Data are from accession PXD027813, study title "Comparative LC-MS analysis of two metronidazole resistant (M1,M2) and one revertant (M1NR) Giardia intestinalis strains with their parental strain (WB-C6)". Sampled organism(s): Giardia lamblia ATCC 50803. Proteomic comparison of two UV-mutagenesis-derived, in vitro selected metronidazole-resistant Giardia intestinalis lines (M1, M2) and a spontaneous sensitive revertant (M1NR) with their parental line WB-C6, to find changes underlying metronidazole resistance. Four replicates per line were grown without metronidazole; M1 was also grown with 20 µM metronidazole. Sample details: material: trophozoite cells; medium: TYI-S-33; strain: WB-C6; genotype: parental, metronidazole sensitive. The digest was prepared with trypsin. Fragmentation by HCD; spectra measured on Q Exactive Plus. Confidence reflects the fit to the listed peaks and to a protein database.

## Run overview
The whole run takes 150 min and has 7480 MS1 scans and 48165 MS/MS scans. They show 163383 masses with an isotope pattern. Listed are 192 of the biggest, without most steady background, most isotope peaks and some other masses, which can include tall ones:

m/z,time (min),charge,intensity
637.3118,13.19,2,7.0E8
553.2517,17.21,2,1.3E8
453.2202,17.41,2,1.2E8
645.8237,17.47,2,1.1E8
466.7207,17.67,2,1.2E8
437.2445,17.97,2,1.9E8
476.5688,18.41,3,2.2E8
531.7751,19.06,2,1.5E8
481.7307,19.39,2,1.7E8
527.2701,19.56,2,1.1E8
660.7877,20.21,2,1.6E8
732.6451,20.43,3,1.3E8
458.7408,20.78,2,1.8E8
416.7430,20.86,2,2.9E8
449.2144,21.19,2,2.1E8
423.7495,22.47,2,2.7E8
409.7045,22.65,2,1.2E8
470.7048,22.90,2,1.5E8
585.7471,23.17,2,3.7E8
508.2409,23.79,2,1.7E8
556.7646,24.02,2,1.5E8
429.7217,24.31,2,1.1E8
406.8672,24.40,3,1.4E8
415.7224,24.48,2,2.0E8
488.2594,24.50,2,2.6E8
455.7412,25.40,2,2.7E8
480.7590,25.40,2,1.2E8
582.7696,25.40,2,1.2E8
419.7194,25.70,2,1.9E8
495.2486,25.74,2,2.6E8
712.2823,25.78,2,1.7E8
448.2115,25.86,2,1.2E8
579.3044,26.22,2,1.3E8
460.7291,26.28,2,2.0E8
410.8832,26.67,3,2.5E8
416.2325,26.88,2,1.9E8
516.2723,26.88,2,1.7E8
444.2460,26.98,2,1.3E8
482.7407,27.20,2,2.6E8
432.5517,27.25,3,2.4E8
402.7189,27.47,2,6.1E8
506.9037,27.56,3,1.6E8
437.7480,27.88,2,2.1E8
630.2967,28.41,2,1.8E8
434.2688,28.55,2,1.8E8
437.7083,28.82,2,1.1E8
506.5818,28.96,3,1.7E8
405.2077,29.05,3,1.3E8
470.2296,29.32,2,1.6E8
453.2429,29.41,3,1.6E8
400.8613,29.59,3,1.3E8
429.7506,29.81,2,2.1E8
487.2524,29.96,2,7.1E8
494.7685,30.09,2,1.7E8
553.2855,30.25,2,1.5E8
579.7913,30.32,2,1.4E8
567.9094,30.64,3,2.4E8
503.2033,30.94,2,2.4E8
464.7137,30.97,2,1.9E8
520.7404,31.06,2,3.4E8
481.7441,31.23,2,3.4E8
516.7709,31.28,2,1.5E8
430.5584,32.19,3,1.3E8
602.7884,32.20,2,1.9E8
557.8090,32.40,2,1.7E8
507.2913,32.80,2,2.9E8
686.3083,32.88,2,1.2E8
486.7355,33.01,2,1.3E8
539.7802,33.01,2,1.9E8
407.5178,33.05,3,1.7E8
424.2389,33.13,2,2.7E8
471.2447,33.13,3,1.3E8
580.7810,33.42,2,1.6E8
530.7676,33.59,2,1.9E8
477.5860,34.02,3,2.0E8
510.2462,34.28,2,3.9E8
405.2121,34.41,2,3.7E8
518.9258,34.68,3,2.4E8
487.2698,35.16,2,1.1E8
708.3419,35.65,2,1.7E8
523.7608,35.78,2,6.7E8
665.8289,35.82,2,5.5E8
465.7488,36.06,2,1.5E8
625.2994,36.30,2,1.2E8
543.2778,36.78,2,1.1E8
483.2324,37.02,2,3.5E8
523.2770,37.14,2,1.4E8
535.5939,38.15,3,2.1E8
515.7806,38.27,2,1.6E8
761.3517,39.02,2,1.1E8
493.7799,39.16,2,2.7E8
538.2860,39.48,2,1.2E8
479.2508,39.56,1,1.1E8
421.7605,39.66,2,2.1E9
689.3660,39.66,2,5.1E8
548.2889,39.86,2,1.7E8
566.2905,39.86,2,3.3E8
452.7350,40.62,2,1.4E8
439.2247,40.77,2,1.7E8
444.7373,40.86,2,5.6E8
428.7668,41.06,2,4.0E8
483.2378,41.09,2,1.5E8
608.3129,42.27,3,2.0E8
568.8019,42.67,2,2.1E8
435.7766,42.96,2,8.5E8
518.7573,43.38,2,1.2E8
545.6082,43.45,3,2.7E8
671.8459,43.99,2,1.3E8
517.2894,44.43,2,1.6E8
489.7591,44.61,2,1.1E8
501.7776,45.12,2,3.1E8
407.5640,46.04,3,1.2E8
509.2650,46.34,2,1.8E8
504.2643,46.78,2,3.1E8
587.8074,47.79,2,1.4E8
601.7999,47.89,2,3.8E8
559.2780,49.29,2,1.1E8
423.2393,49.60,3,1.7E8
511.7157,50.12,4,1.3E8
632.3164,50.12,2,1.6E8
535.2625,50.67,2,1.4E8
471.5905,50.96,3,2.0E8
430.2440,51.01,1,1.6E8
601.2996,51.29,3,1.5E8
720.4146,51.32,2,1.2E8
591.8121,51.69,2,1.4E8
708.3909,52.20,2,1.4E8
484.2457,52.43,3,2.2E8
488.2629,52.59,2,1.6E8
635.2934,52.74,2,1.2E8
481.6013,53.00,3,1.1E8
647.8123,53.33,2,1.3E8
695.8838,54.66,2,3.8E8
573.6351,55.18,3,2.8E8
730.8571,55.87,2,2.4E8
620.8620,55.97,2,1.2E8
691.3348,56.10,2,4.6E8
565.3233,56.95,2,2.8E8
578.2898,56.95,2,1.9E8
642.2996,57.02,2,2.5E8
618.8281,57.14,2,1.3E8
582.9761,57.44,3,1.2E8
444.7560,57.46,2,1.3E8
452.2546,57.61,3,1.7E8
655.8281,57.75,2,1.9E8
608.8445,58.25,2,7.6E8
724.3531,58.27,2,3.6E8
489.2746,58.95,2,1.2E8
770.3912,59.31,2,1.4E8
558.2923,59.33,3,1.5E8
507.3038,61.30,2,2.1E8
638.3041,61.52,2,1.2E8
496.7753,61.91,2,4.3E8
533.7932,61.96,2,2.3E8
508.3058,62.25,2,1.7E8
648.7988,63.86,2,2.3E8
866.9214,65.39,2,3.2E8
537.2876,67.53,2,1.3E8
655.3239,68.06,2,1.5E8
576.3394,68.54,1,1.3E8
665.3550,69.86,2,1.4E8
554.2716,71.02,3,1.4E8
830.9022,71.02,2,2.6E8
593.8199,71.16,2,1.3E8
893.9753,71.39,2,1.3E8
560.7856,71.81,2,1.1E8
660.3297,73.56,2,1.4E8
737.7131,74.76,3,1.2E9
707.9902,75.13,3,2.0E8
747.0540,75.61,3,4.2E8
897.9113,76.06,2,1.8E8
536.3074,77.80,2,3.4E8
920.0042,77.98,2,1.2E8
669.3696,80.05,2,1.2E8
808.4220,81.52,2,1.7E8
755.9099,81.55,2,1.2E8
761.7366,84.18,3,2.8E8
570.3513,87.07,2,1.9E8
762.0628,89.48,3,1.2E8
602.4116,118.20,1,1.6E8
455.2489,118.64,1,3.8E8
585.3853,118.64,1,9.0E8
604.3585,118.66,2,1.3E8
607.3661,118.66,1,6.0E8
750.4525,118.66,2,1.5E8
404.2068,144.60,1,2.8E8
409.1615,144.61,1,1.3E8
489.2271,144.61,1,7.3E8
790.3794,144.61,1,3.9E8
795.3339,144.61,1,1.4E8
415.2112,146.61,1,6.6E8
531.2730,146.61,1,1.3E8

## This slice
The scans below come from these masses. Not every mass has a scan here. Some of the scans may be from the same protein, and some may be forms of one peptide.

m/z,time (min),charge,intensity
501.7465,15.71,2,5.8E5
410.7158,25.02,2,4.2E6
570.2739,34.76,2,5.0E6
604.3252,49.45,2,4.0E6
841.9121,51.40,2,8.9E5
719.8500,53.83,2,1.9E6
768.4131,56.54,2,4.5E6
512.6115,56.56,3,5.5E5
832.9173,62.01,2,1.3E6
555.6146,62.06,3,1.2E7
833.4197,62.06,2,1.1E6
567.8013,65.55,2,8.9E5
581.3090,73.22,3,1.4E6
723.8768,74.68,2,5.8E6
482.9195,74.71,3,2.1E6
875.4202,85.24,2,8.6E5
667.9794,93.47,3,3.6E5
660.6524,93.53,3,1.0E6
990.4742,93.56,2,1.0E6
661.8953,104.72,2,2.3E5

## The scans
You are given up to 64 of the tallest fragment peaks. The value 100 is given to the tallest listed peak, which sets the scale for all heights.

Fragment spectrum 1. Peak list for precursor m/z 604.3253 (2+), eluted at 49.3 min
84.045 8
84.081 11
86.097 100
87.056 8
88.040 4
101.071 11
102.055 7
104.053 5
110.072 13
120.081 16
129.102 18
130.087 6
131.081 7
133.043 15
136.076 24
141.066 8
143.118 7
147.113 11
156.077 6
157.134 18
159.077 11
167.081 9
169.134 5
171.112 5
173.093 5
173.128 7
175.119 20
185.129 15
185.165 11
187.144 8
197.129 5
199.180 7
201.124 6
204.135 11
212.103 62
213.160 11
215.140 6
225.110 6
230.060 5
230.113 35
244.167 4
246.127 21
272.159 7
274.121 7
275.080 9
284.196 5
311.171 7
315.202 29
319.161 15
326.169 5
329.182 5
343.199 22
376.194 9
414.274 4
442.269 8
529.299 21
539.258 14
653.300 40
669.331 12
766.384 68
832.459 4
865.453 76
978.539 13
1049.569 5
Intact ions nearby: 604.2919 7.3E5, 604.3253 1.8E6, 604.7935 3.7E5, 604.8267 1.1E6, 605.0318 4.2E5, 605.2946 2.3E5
Top candidate: ASAIVLNYSNR
Match probability: 65%
Not ruled out: ASALVLNYSNR 35%
Mass alone cannot separate the I and L versions.
Annotated peaks, taking the likeliest candidate: 175.12 = y1; 376.19 = y3; 539.26 = y4; 653.30 = y5; 766.38 = y6; 865.45 = y7; 978.54 = y8; 1049.57 = y9; 159.08 = b2; 230.11 = b3; 343.20 = b4; 442.27 = b5; 832.46 = b8; 141.07 = b2-H2O; 212.10 = b3-H2O; 131.08 = a2; 315.20 = a4; 414.27 = a5; 157.13 = internal-AI-CO; 185.13 = internal-AI; 185.17 = internal-IV-CO; 213.16 = internal-IV; 272.16 = internal-SAI; 284.20 = internal-AIV; 86.10 = L/I immonium; 87.06 = N immonium; 136.08 = Y immonium

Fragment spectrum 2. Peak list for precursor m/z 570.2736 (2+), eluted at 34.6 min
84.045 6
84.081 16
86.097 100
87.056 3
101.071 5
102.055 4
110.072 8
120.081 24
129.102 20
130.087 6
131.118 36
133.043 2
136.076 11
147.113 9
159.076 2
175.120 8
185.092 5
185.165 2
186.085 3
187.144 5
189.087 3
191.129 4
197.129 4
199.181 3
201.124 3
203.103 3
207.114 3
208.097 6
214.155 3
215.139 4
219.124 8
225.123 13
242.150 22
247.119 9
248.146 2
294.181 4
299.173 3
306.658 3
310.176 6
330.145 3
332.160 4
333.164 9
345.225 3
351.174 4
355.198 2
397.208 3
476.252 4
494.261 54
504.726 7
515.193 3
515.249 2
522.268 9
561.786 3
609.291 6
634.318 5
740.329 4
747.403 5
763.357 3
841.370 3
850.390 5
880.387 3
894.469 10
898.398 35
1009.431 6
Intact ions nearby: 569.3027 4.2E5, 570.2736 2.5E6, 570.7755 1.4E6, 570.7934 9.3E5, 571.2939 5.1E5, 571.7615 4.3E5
Top candidate: LQGTMDPSYK
Match probability: 99%
Annotated peaks: 147.11 = y1; 310.18 = y2; 397.21 = y3; 494.26 = y4; 609.29 = y5; 740.33 = y6; 841.37 = y7; 898.40 = y8; 242.15 = b2; 299.17 = b3; 129.10 = y1-H2O; 130.09 = y1-NH3; 476.25 = y4-H2O; 880.39 = y8-H2O; 1009.43 = y9-NH3; 504.73 = y9-H2O++; 225.12 = b2-NH3; 214.16 = a2; 159.08 = internal-GT; 185.09 = internal-PS; 186.09 = internal-QG; 84.05 = Q-NH3 immonium; 84.08 = K-NH3 immonium; 86.10 = L/I immonium; 101.07 = Q immonium; 136.08 = Y immonium

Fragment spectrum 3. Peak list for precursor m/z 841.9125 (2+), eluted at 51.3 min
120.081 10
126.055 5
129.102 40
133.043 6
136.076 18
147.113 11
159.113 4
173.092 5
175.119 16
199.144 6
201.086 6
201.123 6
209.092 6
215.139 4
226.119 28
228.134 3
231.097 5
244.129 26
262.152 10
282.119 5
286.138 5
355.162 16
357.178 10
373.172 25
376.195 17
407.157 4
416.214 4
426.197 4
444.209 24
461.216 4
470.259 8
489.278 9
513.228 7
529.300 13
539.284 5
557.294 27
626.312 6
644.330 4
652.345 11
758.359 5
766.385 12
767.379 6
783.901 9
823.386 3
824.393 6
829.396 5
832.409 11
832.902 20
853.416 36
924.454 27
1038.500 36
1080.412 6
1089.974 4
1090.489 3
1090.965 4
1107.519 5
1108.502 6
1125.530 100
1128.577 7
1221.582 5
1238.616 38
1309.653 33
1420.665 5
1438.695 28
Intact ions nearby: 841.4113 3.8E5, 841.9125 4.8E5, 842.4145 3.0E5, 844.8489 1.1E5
Top candidate: DKEALSNASNYLNSR at M+1
Match probability: 99%
Annotated peaks: 175.12 = y1; 262.15 = y2; 376.20 = y3; 489.28 = y4; 652.35 = y5; 766.39 = y6; 853.42 = y7; 924.45 = y8; 1038.50 = y9; 1125.53 = y10; 1238.62 = y11; 1309.65 = y12; 1438.70 = y13; 783.90 = y14++; 244.13 = b2; 373.17 = b3; 444.21 = b4; 557.29 = b5; 644.33 = b6; 1420.67 = b13; 1107.52 = y10-H2O; 1108.50 = y10-NH3; 1221.58 = y11-NH3; 226.12 = b2-H2O; 355.16 = b3-H2O; 426.20 = b4-H2O; 539.28 = b5-H2O; 626.31 = b6-H2O; 416.21 = a4; 529.30 = a5; 832.41 = p-H2O++; 832.90 = p-NH3++; 173.09 = internal-EA-CO; 201.09 = internal-EA; 201.12 = internal-LS; 228.13 = internal-LN; 136.08 = Y immonium

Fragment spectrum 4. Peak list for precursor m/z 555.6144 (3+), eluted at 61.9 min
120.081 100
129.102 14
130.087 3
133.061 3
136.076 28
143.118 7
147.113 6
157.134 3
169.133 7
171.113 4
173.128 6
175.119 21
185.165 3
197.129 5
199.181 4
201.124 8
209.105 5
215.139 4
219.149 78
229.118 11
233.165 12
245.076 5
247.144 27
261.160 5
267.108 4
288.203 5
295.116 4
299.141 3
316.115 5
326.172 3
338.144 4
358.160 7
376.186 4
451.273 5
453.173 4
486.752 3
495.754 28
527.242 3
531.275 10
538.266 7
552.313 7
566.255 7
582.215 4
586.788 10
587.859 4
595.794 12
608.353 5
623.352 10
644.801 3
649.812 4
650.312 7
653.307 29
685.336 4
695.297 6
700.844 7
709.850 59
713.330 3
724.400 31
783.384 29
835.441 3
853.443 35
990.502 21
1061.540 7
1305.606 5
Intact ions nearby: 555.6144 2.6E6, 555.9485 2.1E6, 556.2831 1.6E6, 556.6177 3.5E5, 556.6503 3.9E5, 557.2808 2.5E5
Top candidate: VFLDEAHETATYIR
Match probability: 99%
Annotated peaks: 175.12 = y1; 288.20 = y2; 552.31 = y4; 623.35 = y5; 724.40 = y6; 853.44 = y7; 990.50 = y8; 495.75 = y8++; 1061.54 = y9; 531.28 = y9++; 595.79 = y10++; 1305.61 = y11; 653.31 = y11++; 709.85 = y12++; 783.38 = y13++; 247.14 = b2; 486.75 = y8-H2O++; 586.79 = y10-H2O++; 644.80 = y11-NH3++; 700.84 = y12-H2O++; 219.15 = a2; 201.12 = internal-LD-CO; 209.11 = internal-AH; 229.12 = internal-LD; 233.17 = internal-FL-CO; 245.08 = internal-DE; 261.16 = internal-FL; 267.11 = internal-HE; 316.12 = internal-DEA; 338.14 = internal-EAH; 358.16 = internal-LDE; 376.19 = internal-FLD; 453.17 = internal-DEAH; 120.08 = F immonium; 136.08 = Y immonium

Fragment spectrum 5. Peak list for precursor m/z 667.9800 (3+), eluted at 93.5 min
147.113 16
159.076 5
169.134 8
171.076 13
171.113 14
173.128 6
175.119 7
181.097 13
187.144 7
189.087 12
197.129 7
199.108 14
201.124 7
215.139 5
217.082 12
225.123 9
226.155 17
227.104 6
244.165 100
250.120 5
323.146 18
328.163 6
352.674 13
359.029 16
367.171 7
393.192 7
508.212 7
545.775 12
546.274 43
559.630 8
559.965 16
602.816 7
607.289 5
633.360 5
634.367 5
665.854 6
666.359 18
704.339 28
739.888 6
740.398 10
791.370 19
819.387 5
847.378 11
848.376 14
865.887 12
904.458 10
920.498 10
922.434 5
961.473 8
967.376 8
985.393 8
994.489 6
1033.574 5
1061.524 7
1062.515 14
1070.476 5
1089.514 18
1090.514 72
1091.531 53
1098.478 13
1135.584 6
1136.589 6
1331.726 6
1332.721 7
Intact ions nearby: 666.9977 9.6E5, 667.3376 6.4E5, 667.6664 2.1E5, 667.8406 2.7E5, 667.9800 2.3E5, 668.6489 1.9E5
Top candidate: SALSC(cam)EDLSLLSPVDMSR and a sodium ion in place of a proton (+21.982 Da), position not fixed by the fragments
Match probability: 90%
Annotated peaks: 175.12 = y1; 393.19 = y3; 508.21 = y4; 607.29 = y5; 704.34 = y6; 352.67 = y6++; 791.37 = y7; 904.46 = y8; 865.89 = y15++; 922.43 = y16++; 159.08 = b2; 985.39 = b9; 1098.48 = b10; 967.38 = b9-H2O; 244.17 = a3; 1070.48 = a10

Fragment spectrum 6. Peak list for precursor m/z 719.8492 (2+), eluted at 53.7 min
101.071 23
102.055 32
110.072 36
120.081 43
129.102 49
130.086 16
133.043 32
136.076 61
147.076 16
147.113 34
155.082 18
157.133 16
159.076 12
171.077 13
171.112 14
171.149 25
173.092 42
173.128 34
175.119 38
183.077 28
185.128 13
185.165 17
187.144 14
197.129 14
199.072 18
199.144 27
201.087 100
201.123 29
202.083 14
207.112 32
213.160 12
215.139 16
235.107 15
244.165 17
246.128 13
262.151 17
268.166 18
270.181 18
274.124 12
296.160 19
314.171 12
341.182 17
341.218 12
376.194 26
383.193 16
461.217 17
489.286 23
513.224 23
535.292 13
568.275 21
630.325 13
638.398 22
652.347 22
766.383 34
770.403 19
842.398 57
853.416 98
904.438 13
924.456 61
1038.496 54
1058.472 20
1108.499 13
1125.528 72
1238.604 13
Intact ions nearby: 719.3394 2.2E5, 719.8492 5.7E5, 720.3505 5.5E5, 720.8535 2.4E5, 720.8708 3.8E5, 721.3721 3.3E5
Top candidate: EALSNASNYLNSR
Match probability: 99%
Annotated peaks: 175.12 = y1; 262.15 = y2; 376.19 = y3; 652.35 = y5; 766.38 = y6; 853.42 = y7; 924.46 = y8; 1038.50 = y9; 1125.53 = y10; 1238.60 = y11; 201.09 = b2; 314.17 = b3; 1108.50 = y10-NH3; 183.08 = b2-H2O; 296.16 = b3-H2O; 383.19 = b4-H2O; 568.28 = b6-H2O; 102.06 = a1; 173.09 = a2; 157.13 = internal-AL-CO; 159.08 = internal-AS; 173.13 = internal-LS-CO; 185.13 = internal-AL; 201.12 = internal-LS; 202.08 = internal-SN; 136.08 = Y immonium

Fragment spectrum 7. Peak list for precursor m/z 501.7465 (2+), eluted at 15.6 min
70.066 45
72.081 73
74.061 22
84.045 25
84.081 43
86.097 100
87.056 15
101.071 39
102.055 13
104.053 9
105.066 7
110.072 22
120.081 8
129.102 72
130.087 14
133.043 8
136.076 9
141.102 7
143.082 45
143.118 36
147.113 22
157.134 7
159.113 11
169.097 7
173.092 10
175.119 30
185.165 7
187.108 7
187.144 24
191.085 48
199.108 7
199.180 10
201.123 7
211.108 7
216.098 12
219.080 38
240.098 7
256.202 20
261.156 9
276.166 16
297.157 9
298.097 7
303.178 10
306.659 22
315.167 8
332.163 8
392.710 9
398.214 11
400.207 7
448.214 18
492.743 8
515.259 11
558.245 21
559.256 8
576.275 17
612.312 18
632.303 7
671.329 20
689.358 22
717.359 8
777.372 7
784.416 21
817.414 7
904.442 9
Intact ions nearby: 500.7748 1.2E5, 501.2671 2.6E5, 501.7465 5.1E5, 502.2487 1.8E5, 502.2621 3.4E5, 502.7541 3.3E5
Top candidate: SMLIC(cam)HNK
Match probability: 99%
Annotated peaks: 147.11 = y1; 261.16 = y2; 398.21 = y3; 558.25 = y4; 671.33 = y5; 784.42 = y6; 392.71 = y6++; 219.08 = b2; 332.16 = b3; 129.10 = y1-H2O; 130.09 = y1-NH3; 191.09 = a2; 492.74 = p-H2O++; 84.08 = K-NH3 immonium; 86.10 = L/I immonium; 87.06 = N immonium; 104.05 = M immonium; 110.07 = H immonium; 133.04 = C(cam) immonium

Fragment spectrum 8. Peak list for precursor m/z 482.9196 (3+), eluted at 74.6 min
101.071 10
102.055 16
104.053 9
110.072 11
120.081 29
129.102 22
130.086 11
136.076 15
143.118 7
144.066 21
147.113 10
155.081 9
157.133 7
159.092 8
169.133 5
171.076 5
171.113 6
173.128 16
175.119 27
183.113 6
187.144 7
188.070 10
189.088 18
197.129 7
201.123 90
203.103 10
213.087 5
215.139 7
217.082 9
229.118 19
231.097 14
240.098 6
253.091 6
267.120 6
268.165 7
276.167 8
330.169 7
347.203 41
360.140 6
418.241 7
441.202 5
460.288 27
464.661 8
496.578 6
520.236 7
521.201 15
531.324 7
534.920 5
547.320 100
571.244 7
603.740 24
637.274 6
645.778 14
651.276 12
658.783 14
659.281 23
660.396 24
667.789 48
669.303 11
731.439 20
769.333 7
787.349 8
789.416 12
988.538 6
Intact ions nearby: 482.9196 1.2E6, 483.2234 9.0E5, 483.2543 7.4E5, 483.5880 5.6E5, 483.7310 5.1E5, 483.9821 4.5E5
Top candidate: DLTEEQALSLATR
Match probability: 99%
Annotated peaks: 175.12 = y1; 276.17 = y2; 347.20 = y3; 460.29 = y4; 547.32 = y5; 660.40 = y6; 731.44 = y7; 988.54 = y9; 229.12 = b2; 330.17 = b3; 787.35 = b7; 441.20 = b4-H2O; 769.33 = b7-H2O; 201.12 = a2; 187.14 = internal-LT-CO; 197.13 = internal-LT-H2O; 203.10 = internal-TE-CO; 213.09 = internal-TE-H2O; 215.14 = internal-LT; 231.10 = internal-TE; 360.14 = internal-TEE; 101.07 = Q immonium; 102.06 = E immonium

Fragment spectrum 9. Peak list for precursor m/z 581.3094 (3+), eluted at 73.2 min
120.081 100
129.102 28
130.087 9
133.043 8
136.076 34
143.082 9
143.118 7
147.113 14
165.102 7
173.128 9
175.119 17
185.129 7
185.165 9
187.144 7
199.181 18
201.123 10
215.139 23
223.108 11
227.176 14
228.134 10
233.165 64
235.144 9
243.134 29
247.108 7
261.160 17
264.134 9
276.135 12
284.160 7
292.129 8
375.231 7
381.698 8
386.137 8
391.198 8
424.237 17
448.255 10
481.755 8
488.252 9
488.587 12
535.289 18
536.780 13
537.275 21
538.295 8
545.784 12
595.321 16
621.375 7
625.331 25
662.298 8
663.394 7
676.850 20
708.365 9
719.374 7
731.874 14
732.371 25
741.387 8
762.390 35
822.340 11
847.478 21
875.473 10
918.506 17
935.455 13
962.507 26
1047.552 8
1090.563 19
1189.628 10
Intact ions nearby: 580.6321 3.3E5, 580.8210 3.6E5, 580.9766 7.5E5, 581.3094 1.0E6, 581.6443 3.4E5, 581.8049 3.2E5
Top candidate: LFQYVQSLHSYVTR at M+1
Match probability: 99%
Annotated peaks: 175.12 = y1; 375.23 = y3; 538.30 = y4; 625.33 = y5; 762.39 = y6; 381.70 = y6++; 875.47 = y7; 962.51 = y8; 481.76 = y8++; 1090.56 = y9; 545.78 = y9++; 1189.63 = y10; 595.32 = y10++; 676.85 = y11++; 261.16 = b2; 536.78 = y9-H2O++; 537.28 = y9-NH3++; 731.87 = y12-H2O++; 732.37 = y12-NH3++; 233.17 = a2; 173.13 = internal-SL-CO; 201.12 = internal-SL; 228.13 = internal-VQ; 264.13 = internal-QY-CO; 276.14 = internal-FQ; 292.13 = internal-QY; 391.20 = internal-QYV; 120.08 = F immonium; 136.08 = Y immonium

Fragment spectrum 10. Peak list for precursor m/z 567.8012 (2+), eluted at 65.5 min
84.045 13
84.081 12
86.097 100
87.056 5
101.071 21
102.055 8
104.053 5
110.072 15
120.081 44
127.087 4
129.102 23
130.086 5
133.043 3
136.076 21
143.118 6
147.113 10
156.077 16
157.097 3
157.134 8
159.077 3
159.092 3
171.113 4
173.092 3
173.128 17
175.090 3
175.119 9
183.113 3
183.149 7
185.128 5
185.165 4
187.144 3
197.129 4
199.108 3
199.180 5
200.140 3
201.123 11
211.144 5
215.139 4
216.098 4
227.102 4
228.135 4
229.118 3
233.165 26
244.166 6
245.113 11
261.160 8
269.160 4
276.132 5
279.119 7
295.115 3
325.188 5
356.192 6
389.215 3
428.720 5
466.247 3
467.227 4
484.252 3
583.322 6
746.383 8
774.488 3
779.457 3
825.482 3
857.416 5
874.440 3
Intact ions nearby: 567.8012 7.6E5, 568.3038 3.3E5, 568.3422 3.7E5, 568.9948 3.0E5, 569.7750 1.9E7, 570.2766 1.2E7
Top candidate: LFQYVQSLH
Match probability: 99%
Annotated peaks: 156.08 = y1; 269.16 = y2; 356.19 = y3; 484.25 = y4; 583.32 = y5; 746.38 = y6; 874.44 = y7; 261.16 = b2; 389.22 = b3; 467.23 = y4-NH3; 857.42 = y7-NH3; 428.72 = y7-H2O++; 233.17 = a2; 173.13 = internal-SL-CO; 183.11 = internal-SL-H2O; 200.14 = internal-VQ-CO; 201.12 = internal-SL; 216.10 = internal-QS; 228.14 = internal-VQ; 276.13 = internal-FQ; 84.05 = Q-NH3 immonium; 86.10 = L/I immonium; 101.07 = Q immonium; 110.07 = H immonium; 120.08 = F immonium; 136.08 = Y immonium

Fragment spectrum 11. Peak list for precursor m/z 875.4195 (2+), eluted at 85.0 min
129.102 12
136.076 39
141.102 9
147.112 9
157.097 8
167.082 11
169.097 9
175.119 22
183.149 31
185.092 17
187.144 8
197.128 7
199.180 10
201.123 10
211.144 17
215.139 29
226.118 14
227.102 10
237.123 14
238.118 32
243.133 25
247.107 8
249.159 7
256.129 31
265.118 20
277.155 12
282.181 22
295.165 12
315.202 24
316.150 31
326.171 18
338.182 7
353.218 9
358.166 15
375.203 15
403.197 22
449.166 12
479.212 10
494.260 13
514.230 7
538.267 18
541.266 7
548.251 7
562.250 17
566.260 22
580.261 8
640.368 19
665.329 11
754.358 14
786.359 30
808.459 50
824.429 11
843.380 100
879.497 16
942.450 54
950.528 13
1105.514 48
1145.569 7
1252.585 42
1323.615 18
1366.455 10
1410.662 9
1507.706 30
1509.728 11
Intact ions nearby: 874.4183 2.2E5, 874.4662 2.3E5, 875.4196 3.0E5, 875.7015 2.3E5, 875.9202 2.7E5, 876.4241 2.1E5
Top candidate: IEPSAFYVGPGYMYR
Match probability: 99%
Annotated peaks: 175.12 = y1; 338.18 = y2; 786.36 = y6; 843.38 = y7; 942.45 = y8; 1105.51 = y9; 1252.59 = y10; 1323.62 = y11; 1410.66 = y12; 1507.71 = y13; 754.36 = y13++; 243.13 = b2; 215.14 = a2; 238.12 = internal-PSA-H2O; 256.13 = internal-PSA; 403.20 = internal-PSAF; 566.26 = internal-PSAFY; 665.33 = internal-PSAFYV; 136.08 = Y immonium

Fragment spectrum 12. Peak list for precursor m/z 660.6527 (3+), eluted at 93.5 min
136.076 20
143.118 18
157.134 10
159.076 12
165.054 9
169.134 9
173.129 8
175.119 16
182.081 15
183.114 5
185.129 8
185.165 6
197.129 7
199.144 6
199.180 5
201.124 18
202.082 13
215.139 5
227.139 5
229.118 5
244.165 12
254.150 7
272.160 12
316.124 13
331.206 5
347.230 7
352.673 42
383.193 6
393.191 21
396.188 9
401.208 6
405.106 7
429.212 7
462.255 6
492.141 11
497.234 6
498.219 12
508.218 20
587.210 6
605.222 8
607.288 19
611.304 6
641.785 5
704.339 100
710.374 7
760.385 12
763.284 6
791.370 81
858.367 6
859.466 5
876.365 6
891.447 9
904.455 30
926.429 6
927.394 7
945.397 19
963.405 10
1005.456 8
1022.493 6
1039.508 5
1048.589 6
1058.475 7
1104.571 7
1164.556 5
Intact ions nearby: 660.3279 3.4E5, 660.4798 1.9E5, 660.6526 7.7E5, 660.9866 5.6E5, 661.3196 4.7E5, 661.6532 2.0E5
Against scan 5, the neutral mass is about 21.98 Da lighter. Shared peaks include that scan's y1, y3, y4, y5, y6, y6++, y7 and y8. Shifted by that mass: scan 5's b9 to 963.41.
Top candidate: SALSC(cam)EDLSLLSPVDMSR
Match probability: 99%
Annotated peaks: 175.12 = y1; 393.19 = y3; 508.22 = y4; 607.29 = y5; 704.34 = y6; 352.67 = y6++; 791.37 = y7; 396.19 = y7++; 904.46 = y8; 1104.57 = y10; 159.08 = b2; 272.16 = b3; 963.41 = b9; 254.15 = b3-H2O; 858.37 = b8-H2O; 945.40 = b9-H2O; 1058.48 = b10-H2O; 244.17 = a3; 157.13 = internal-AL-CO; 169.13 = internal-PV-CO; 173.13 = internal-LS-CO; 183.11 = internal-LS-H2O; 185.13 = internal-AL; 197.13 = internal-PV; 201.12 = internal-LS; 229.12 = internal-DL; 405.11 = internal-C(cam)ED; 492.14 = internal-SC(cam)ED

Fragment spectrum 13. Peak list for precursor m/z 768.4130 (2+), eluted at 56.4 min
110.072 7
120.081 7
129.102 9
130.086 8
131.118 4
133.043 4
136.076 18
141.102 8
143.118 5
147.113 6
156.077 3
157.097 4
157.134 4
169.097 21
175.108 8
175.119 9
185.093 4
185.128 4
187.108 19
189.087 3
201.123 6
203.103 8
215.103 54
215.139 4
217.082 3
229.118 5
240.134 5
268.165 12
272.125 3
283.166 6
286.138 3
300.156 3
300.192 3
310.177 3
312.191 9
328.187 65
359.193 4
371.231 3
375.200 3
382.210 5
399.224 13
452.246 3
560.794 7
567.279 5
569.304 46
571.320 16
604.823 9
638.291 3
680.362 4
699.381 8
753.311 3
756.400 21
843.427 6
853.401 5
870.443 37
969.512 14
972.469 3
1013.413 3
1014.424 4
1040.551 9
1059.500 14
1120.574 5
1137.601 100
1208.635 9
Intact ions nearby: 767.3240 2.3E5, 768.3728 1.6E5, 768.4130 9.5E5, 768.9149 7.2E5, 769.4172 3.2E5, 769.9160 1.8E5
Top candidate: DVLAPAVNGGAPVAER
Match probability: 99%
Annotated peaks: 175.12 = y1; 375.20 = y3; 571.32 = y5; 699.38 = y7; 756.40 = y8; 870.44 = y9; 969.51 = y10; 1040.55 = y11; 1137.60 = y12; 569.30 = y12++; 1208.64 = y13; 604.82 = y13++; 215.10 = b2; 328.19 = b3; 399.22 = b4; 1120.57 = y12-NH3; 560.79 = y12-NH3++; 310.18 = b3-H2O; 187.11 = a2; 300.19 = a3; 371.23 = a4; 141.10 = internal-AP-CO; 157.13 = internal-LA-CO; 169.10 = internal-AP; 185.13 = internal-LA; 240.13 = internal-APA; 268.17 = internal-PAV; 300.16 = internal-VAE; 382.21 = internal-PAVN

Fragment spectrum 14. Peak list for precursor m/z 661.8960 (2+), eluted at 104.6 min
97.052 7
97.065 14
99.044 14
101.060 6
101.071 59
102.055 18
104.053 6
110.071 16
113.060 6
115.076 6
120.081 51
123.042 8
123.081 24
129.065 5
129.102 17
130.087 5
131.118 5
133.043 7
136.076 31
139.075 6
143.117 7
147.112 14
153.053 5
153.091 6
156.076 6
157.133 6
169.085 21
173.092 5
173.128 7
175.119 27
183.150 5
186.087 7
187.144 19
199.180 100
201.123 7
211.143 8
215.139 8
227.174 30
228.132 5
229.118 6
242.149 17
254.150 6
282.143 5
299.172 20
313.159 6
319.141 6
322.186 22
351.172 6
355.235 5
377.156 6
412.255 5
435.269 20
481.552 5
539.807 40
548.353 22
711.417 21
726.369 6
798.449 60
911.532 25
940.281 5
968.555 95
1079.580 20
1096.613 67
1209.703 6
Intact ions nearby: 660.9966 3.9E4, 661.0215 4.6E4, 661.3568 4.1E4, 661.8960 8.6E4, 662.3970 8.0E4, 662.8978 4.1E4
Top candidate: ILQGLSYLLFR
Match probability: 99%
Annotated peaks: 175.12 = y1; 322.19 = y2; 435.27 = y3; 548.35 = y4; 711.42 = y5; 798.45 = y6; 911.53 = y7; 968.56 = y8; 1096.61 = y9; 1209.70 = y10; 227.17 = b2; 355.24 = b3; 412.26 = b4; 1079.58 = y9-NH3; 539.81 = y9-H2O++; 199.18 = a2; 173.13 = internal-LS-CO; 186.09 = internal-QG; 201.12 = internal-LS; 242.15 = internal-LQ; 299.17 = internal-LQG; 101.07 = Q immonium; 120.08 = F immonium; 136.08 = Y immonium

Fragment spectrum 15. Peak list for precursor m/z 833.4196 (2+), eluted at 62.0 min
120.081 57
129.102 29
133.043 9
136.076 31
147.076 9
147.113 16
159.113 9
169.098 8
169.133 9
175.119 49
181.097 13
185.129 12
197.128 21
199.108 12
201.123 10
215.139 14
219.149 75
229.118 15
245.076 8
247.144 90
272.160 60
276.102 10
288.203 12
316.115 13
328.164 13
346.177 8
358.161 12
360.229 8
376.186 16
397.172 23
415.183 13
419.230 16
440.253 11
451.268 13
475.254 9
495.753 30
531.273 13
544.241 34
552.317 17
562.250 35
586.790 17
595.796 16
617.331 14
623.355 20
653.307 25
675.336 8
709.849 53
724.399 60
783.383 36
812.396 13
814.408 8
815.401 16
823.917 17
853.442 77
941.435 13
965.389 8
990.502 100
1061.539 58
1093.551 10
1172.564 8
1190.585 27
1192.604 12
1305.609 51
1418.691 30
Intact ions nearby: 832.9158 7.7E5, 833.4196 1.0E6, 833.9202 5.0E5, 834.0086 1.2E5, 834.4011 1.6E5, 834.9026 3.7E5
Top candidate: VFLDEAHETATYIR at M+1
Match probability: 99%
Annotated peaks: 175.12 = y1; 288.20 = y2; 451.27 = y3; 552.32 = y4; 623.36 = y5; 724.40 = y6; 853.44 = y7; 990.50 = y8; 495.75 = y8++; 1061.54 = y9; 531.27 = y9++; 1190.59 = y10; 595.80 = y10++; 1305.61 = y11; 653.31 = y11++; 1418.69 = y12; 709.85 = y12++; 783.38 = y13++; 247.14 = b2; 360.23 = b3; 475.25 = b4; 675.34 = b6; 812.40 = b7; 941.44 = b8; 1172.56 = y10-H2O; 586.79 = y10-H2O++; 219.15 = a2; 823.92 = p-H2O++; 201.12 = internal-LD-CO; 229.12 = internal-LD; 245.08 = internal-DE; 316.12 = internal-DEA; 358.16 = internal-LDE; 376.19 = internal-FLD; 120.08 = F immonium; 136.08 = Y immonium

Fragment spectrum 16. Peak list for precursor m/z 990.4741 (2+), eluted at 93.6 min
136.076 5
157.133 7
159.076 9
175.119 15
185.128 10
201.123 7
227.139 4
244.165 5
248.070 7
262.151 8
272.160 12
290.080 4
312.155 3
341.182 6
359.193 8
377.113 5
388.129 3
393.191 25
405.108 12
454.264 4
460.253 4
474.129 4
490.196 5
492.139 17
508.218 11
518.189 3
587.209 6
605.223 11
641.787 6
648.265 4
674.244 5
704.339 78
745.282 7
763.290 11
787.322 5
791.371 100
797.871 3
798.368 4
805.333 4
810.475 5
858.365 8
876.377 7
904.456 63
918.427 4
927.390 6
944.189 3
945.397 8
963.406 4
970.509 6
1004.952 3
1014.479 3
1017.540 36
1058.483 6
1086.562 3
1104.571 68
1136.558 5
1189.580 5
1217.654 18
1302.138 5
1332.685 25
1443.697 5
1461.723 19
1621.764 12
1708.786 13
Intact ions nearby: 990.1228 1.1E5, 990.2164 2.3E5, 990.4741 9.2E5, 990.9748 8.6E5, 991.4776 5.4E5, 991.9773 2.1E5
Same neutral mass as scan 12, at another charge and at about the same time. Shared peaks include that scan's b9, y1, y3, y4, y6, y7, y8 and y10.
Top candidate: SALSC(cam)EDLSLLSPVDMSR
Match probability: 99%
Annotated peaks: 175.12 = y1; 262.15 = y2; 393.19 = y3; 508.22 = y4; 704.34 = y6; 791.37 = y7; 904.46 = y8; 1017.54 = y9; 1104.57 = y10; 1217.65 = y11; 1332.69 = y12; 1461.72 = y13; 1621.76 = y14; 1708.79 = y15; 159.08 = b2; 272.16 = b3; 359.19 = b4; 648.27 = b6; 763.29 = b7; 876.38 = b8; 963.41 = b9; 1189.58 = b11; 1086.56 = y10-H2O; 341.18 = b4-H2O; 745.28 = b7-H2O; 858.37 = b8-H2O; 945.40 = b9-H2O; 1058.48 = b10-H2O; 244.17 = a3; 157.13 = internal-AL-CO; 185.13 = internal-AL; 201.12 = internal-LS; 248.07 = internal-SC(cam); 290.08 = internal-C(cam)E; 312.16 = internal-PVD; 377.11 = internal-SC(cam)E; 405.11 = internal-C(cam)ED; 490.20 = internal-LSC(cam)E; 492.14 = internal-SC(cam)ED; 518.19 = internal-C(cam)EDL

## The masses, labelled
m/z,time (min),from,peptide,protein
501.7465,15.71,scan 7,SMLIC(cam)HNK,Uncharacterized protein (A8BEW2)
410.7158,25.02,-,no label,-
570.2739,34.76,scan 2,LQGTMDPSYK,Uncharacterized protein (A8BEW2)
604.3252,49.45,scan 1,ASAIVLNYSNR (I or L uncertain),Uncharacterized protein (A8BEW2)
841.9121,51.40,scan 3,DKEALSNASNYLNSR at M+1,Uncharacterized protein (A8BEW2)
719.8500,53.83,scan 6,EALSNASNYLNSR,Uncharacterized protein (A8BEW2)
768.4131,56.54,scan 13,DVLAPAVNGGAPVAER,Uncharacterized protein (A8BEW2)
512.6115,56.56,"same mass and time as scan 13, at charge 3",DVLAPAVNGGAPVAER,Uncharacterized protein (A8BEW2)
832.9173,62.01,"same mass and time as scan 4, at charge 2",VFLDEAHETATYIR,Uncharacterized protein (A8BEW2)
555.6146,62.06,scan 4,VFLDEAHETATYIR,Uncharacterized protein (A8BEW2)
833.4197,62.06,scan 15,VFLDEAHETATYIR at M+1,Uncharacterized protein (A8BEW2)
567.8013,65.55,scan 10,LFQYVQSLH,Uncharacterized protein (A8BEW2)
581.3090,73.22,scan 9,LFQYVQSLHSYVTR at M+1,Uncharacterized protein (A8BEW2)
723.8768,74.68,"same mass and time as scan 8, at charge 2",DLTEEQALSLATR,Uncharacterized protein (A8BEW2)
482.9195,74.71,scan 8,DLTEEQALSLATR,Uncharacterized protein (A8BEW2)
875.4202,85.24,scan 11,IEPSAFYVGPGYMYR,Uncharacterized protein (A8BEW2)
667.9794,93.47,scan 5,SALSC(cam)EDLSLLSPVDMSR with a sodium ion in place of a proton (+21.982 Da); the site is not settled,Uncharacterized protein (A8BEW2)
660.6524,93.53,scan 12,SALSC(cam)EDLSLLSPVDMSR,Uncharacterized protein (A8BEW2)
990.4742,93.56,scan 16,SALSC(cam)EDLSLLSPVDMSR,Uncharacterized protein (A8BEW2)
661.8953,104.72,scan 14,ILQGLSYLLFR,Uncharacterized protein (A8BEW2)

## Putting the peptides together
- Scans 1, 2, 3, 4, 5, 6, 7, 8, 9, 10, 11, 12, 13, 14, 15 and 16: 13 peptides of Uncharacterized protein (GL50803_009183, A8BEW2). These scans cover residues 561-574, 583-597, 666-675, 709-726, 732-746, 794-804, 822-851 and 865-896 of its 1904 residues.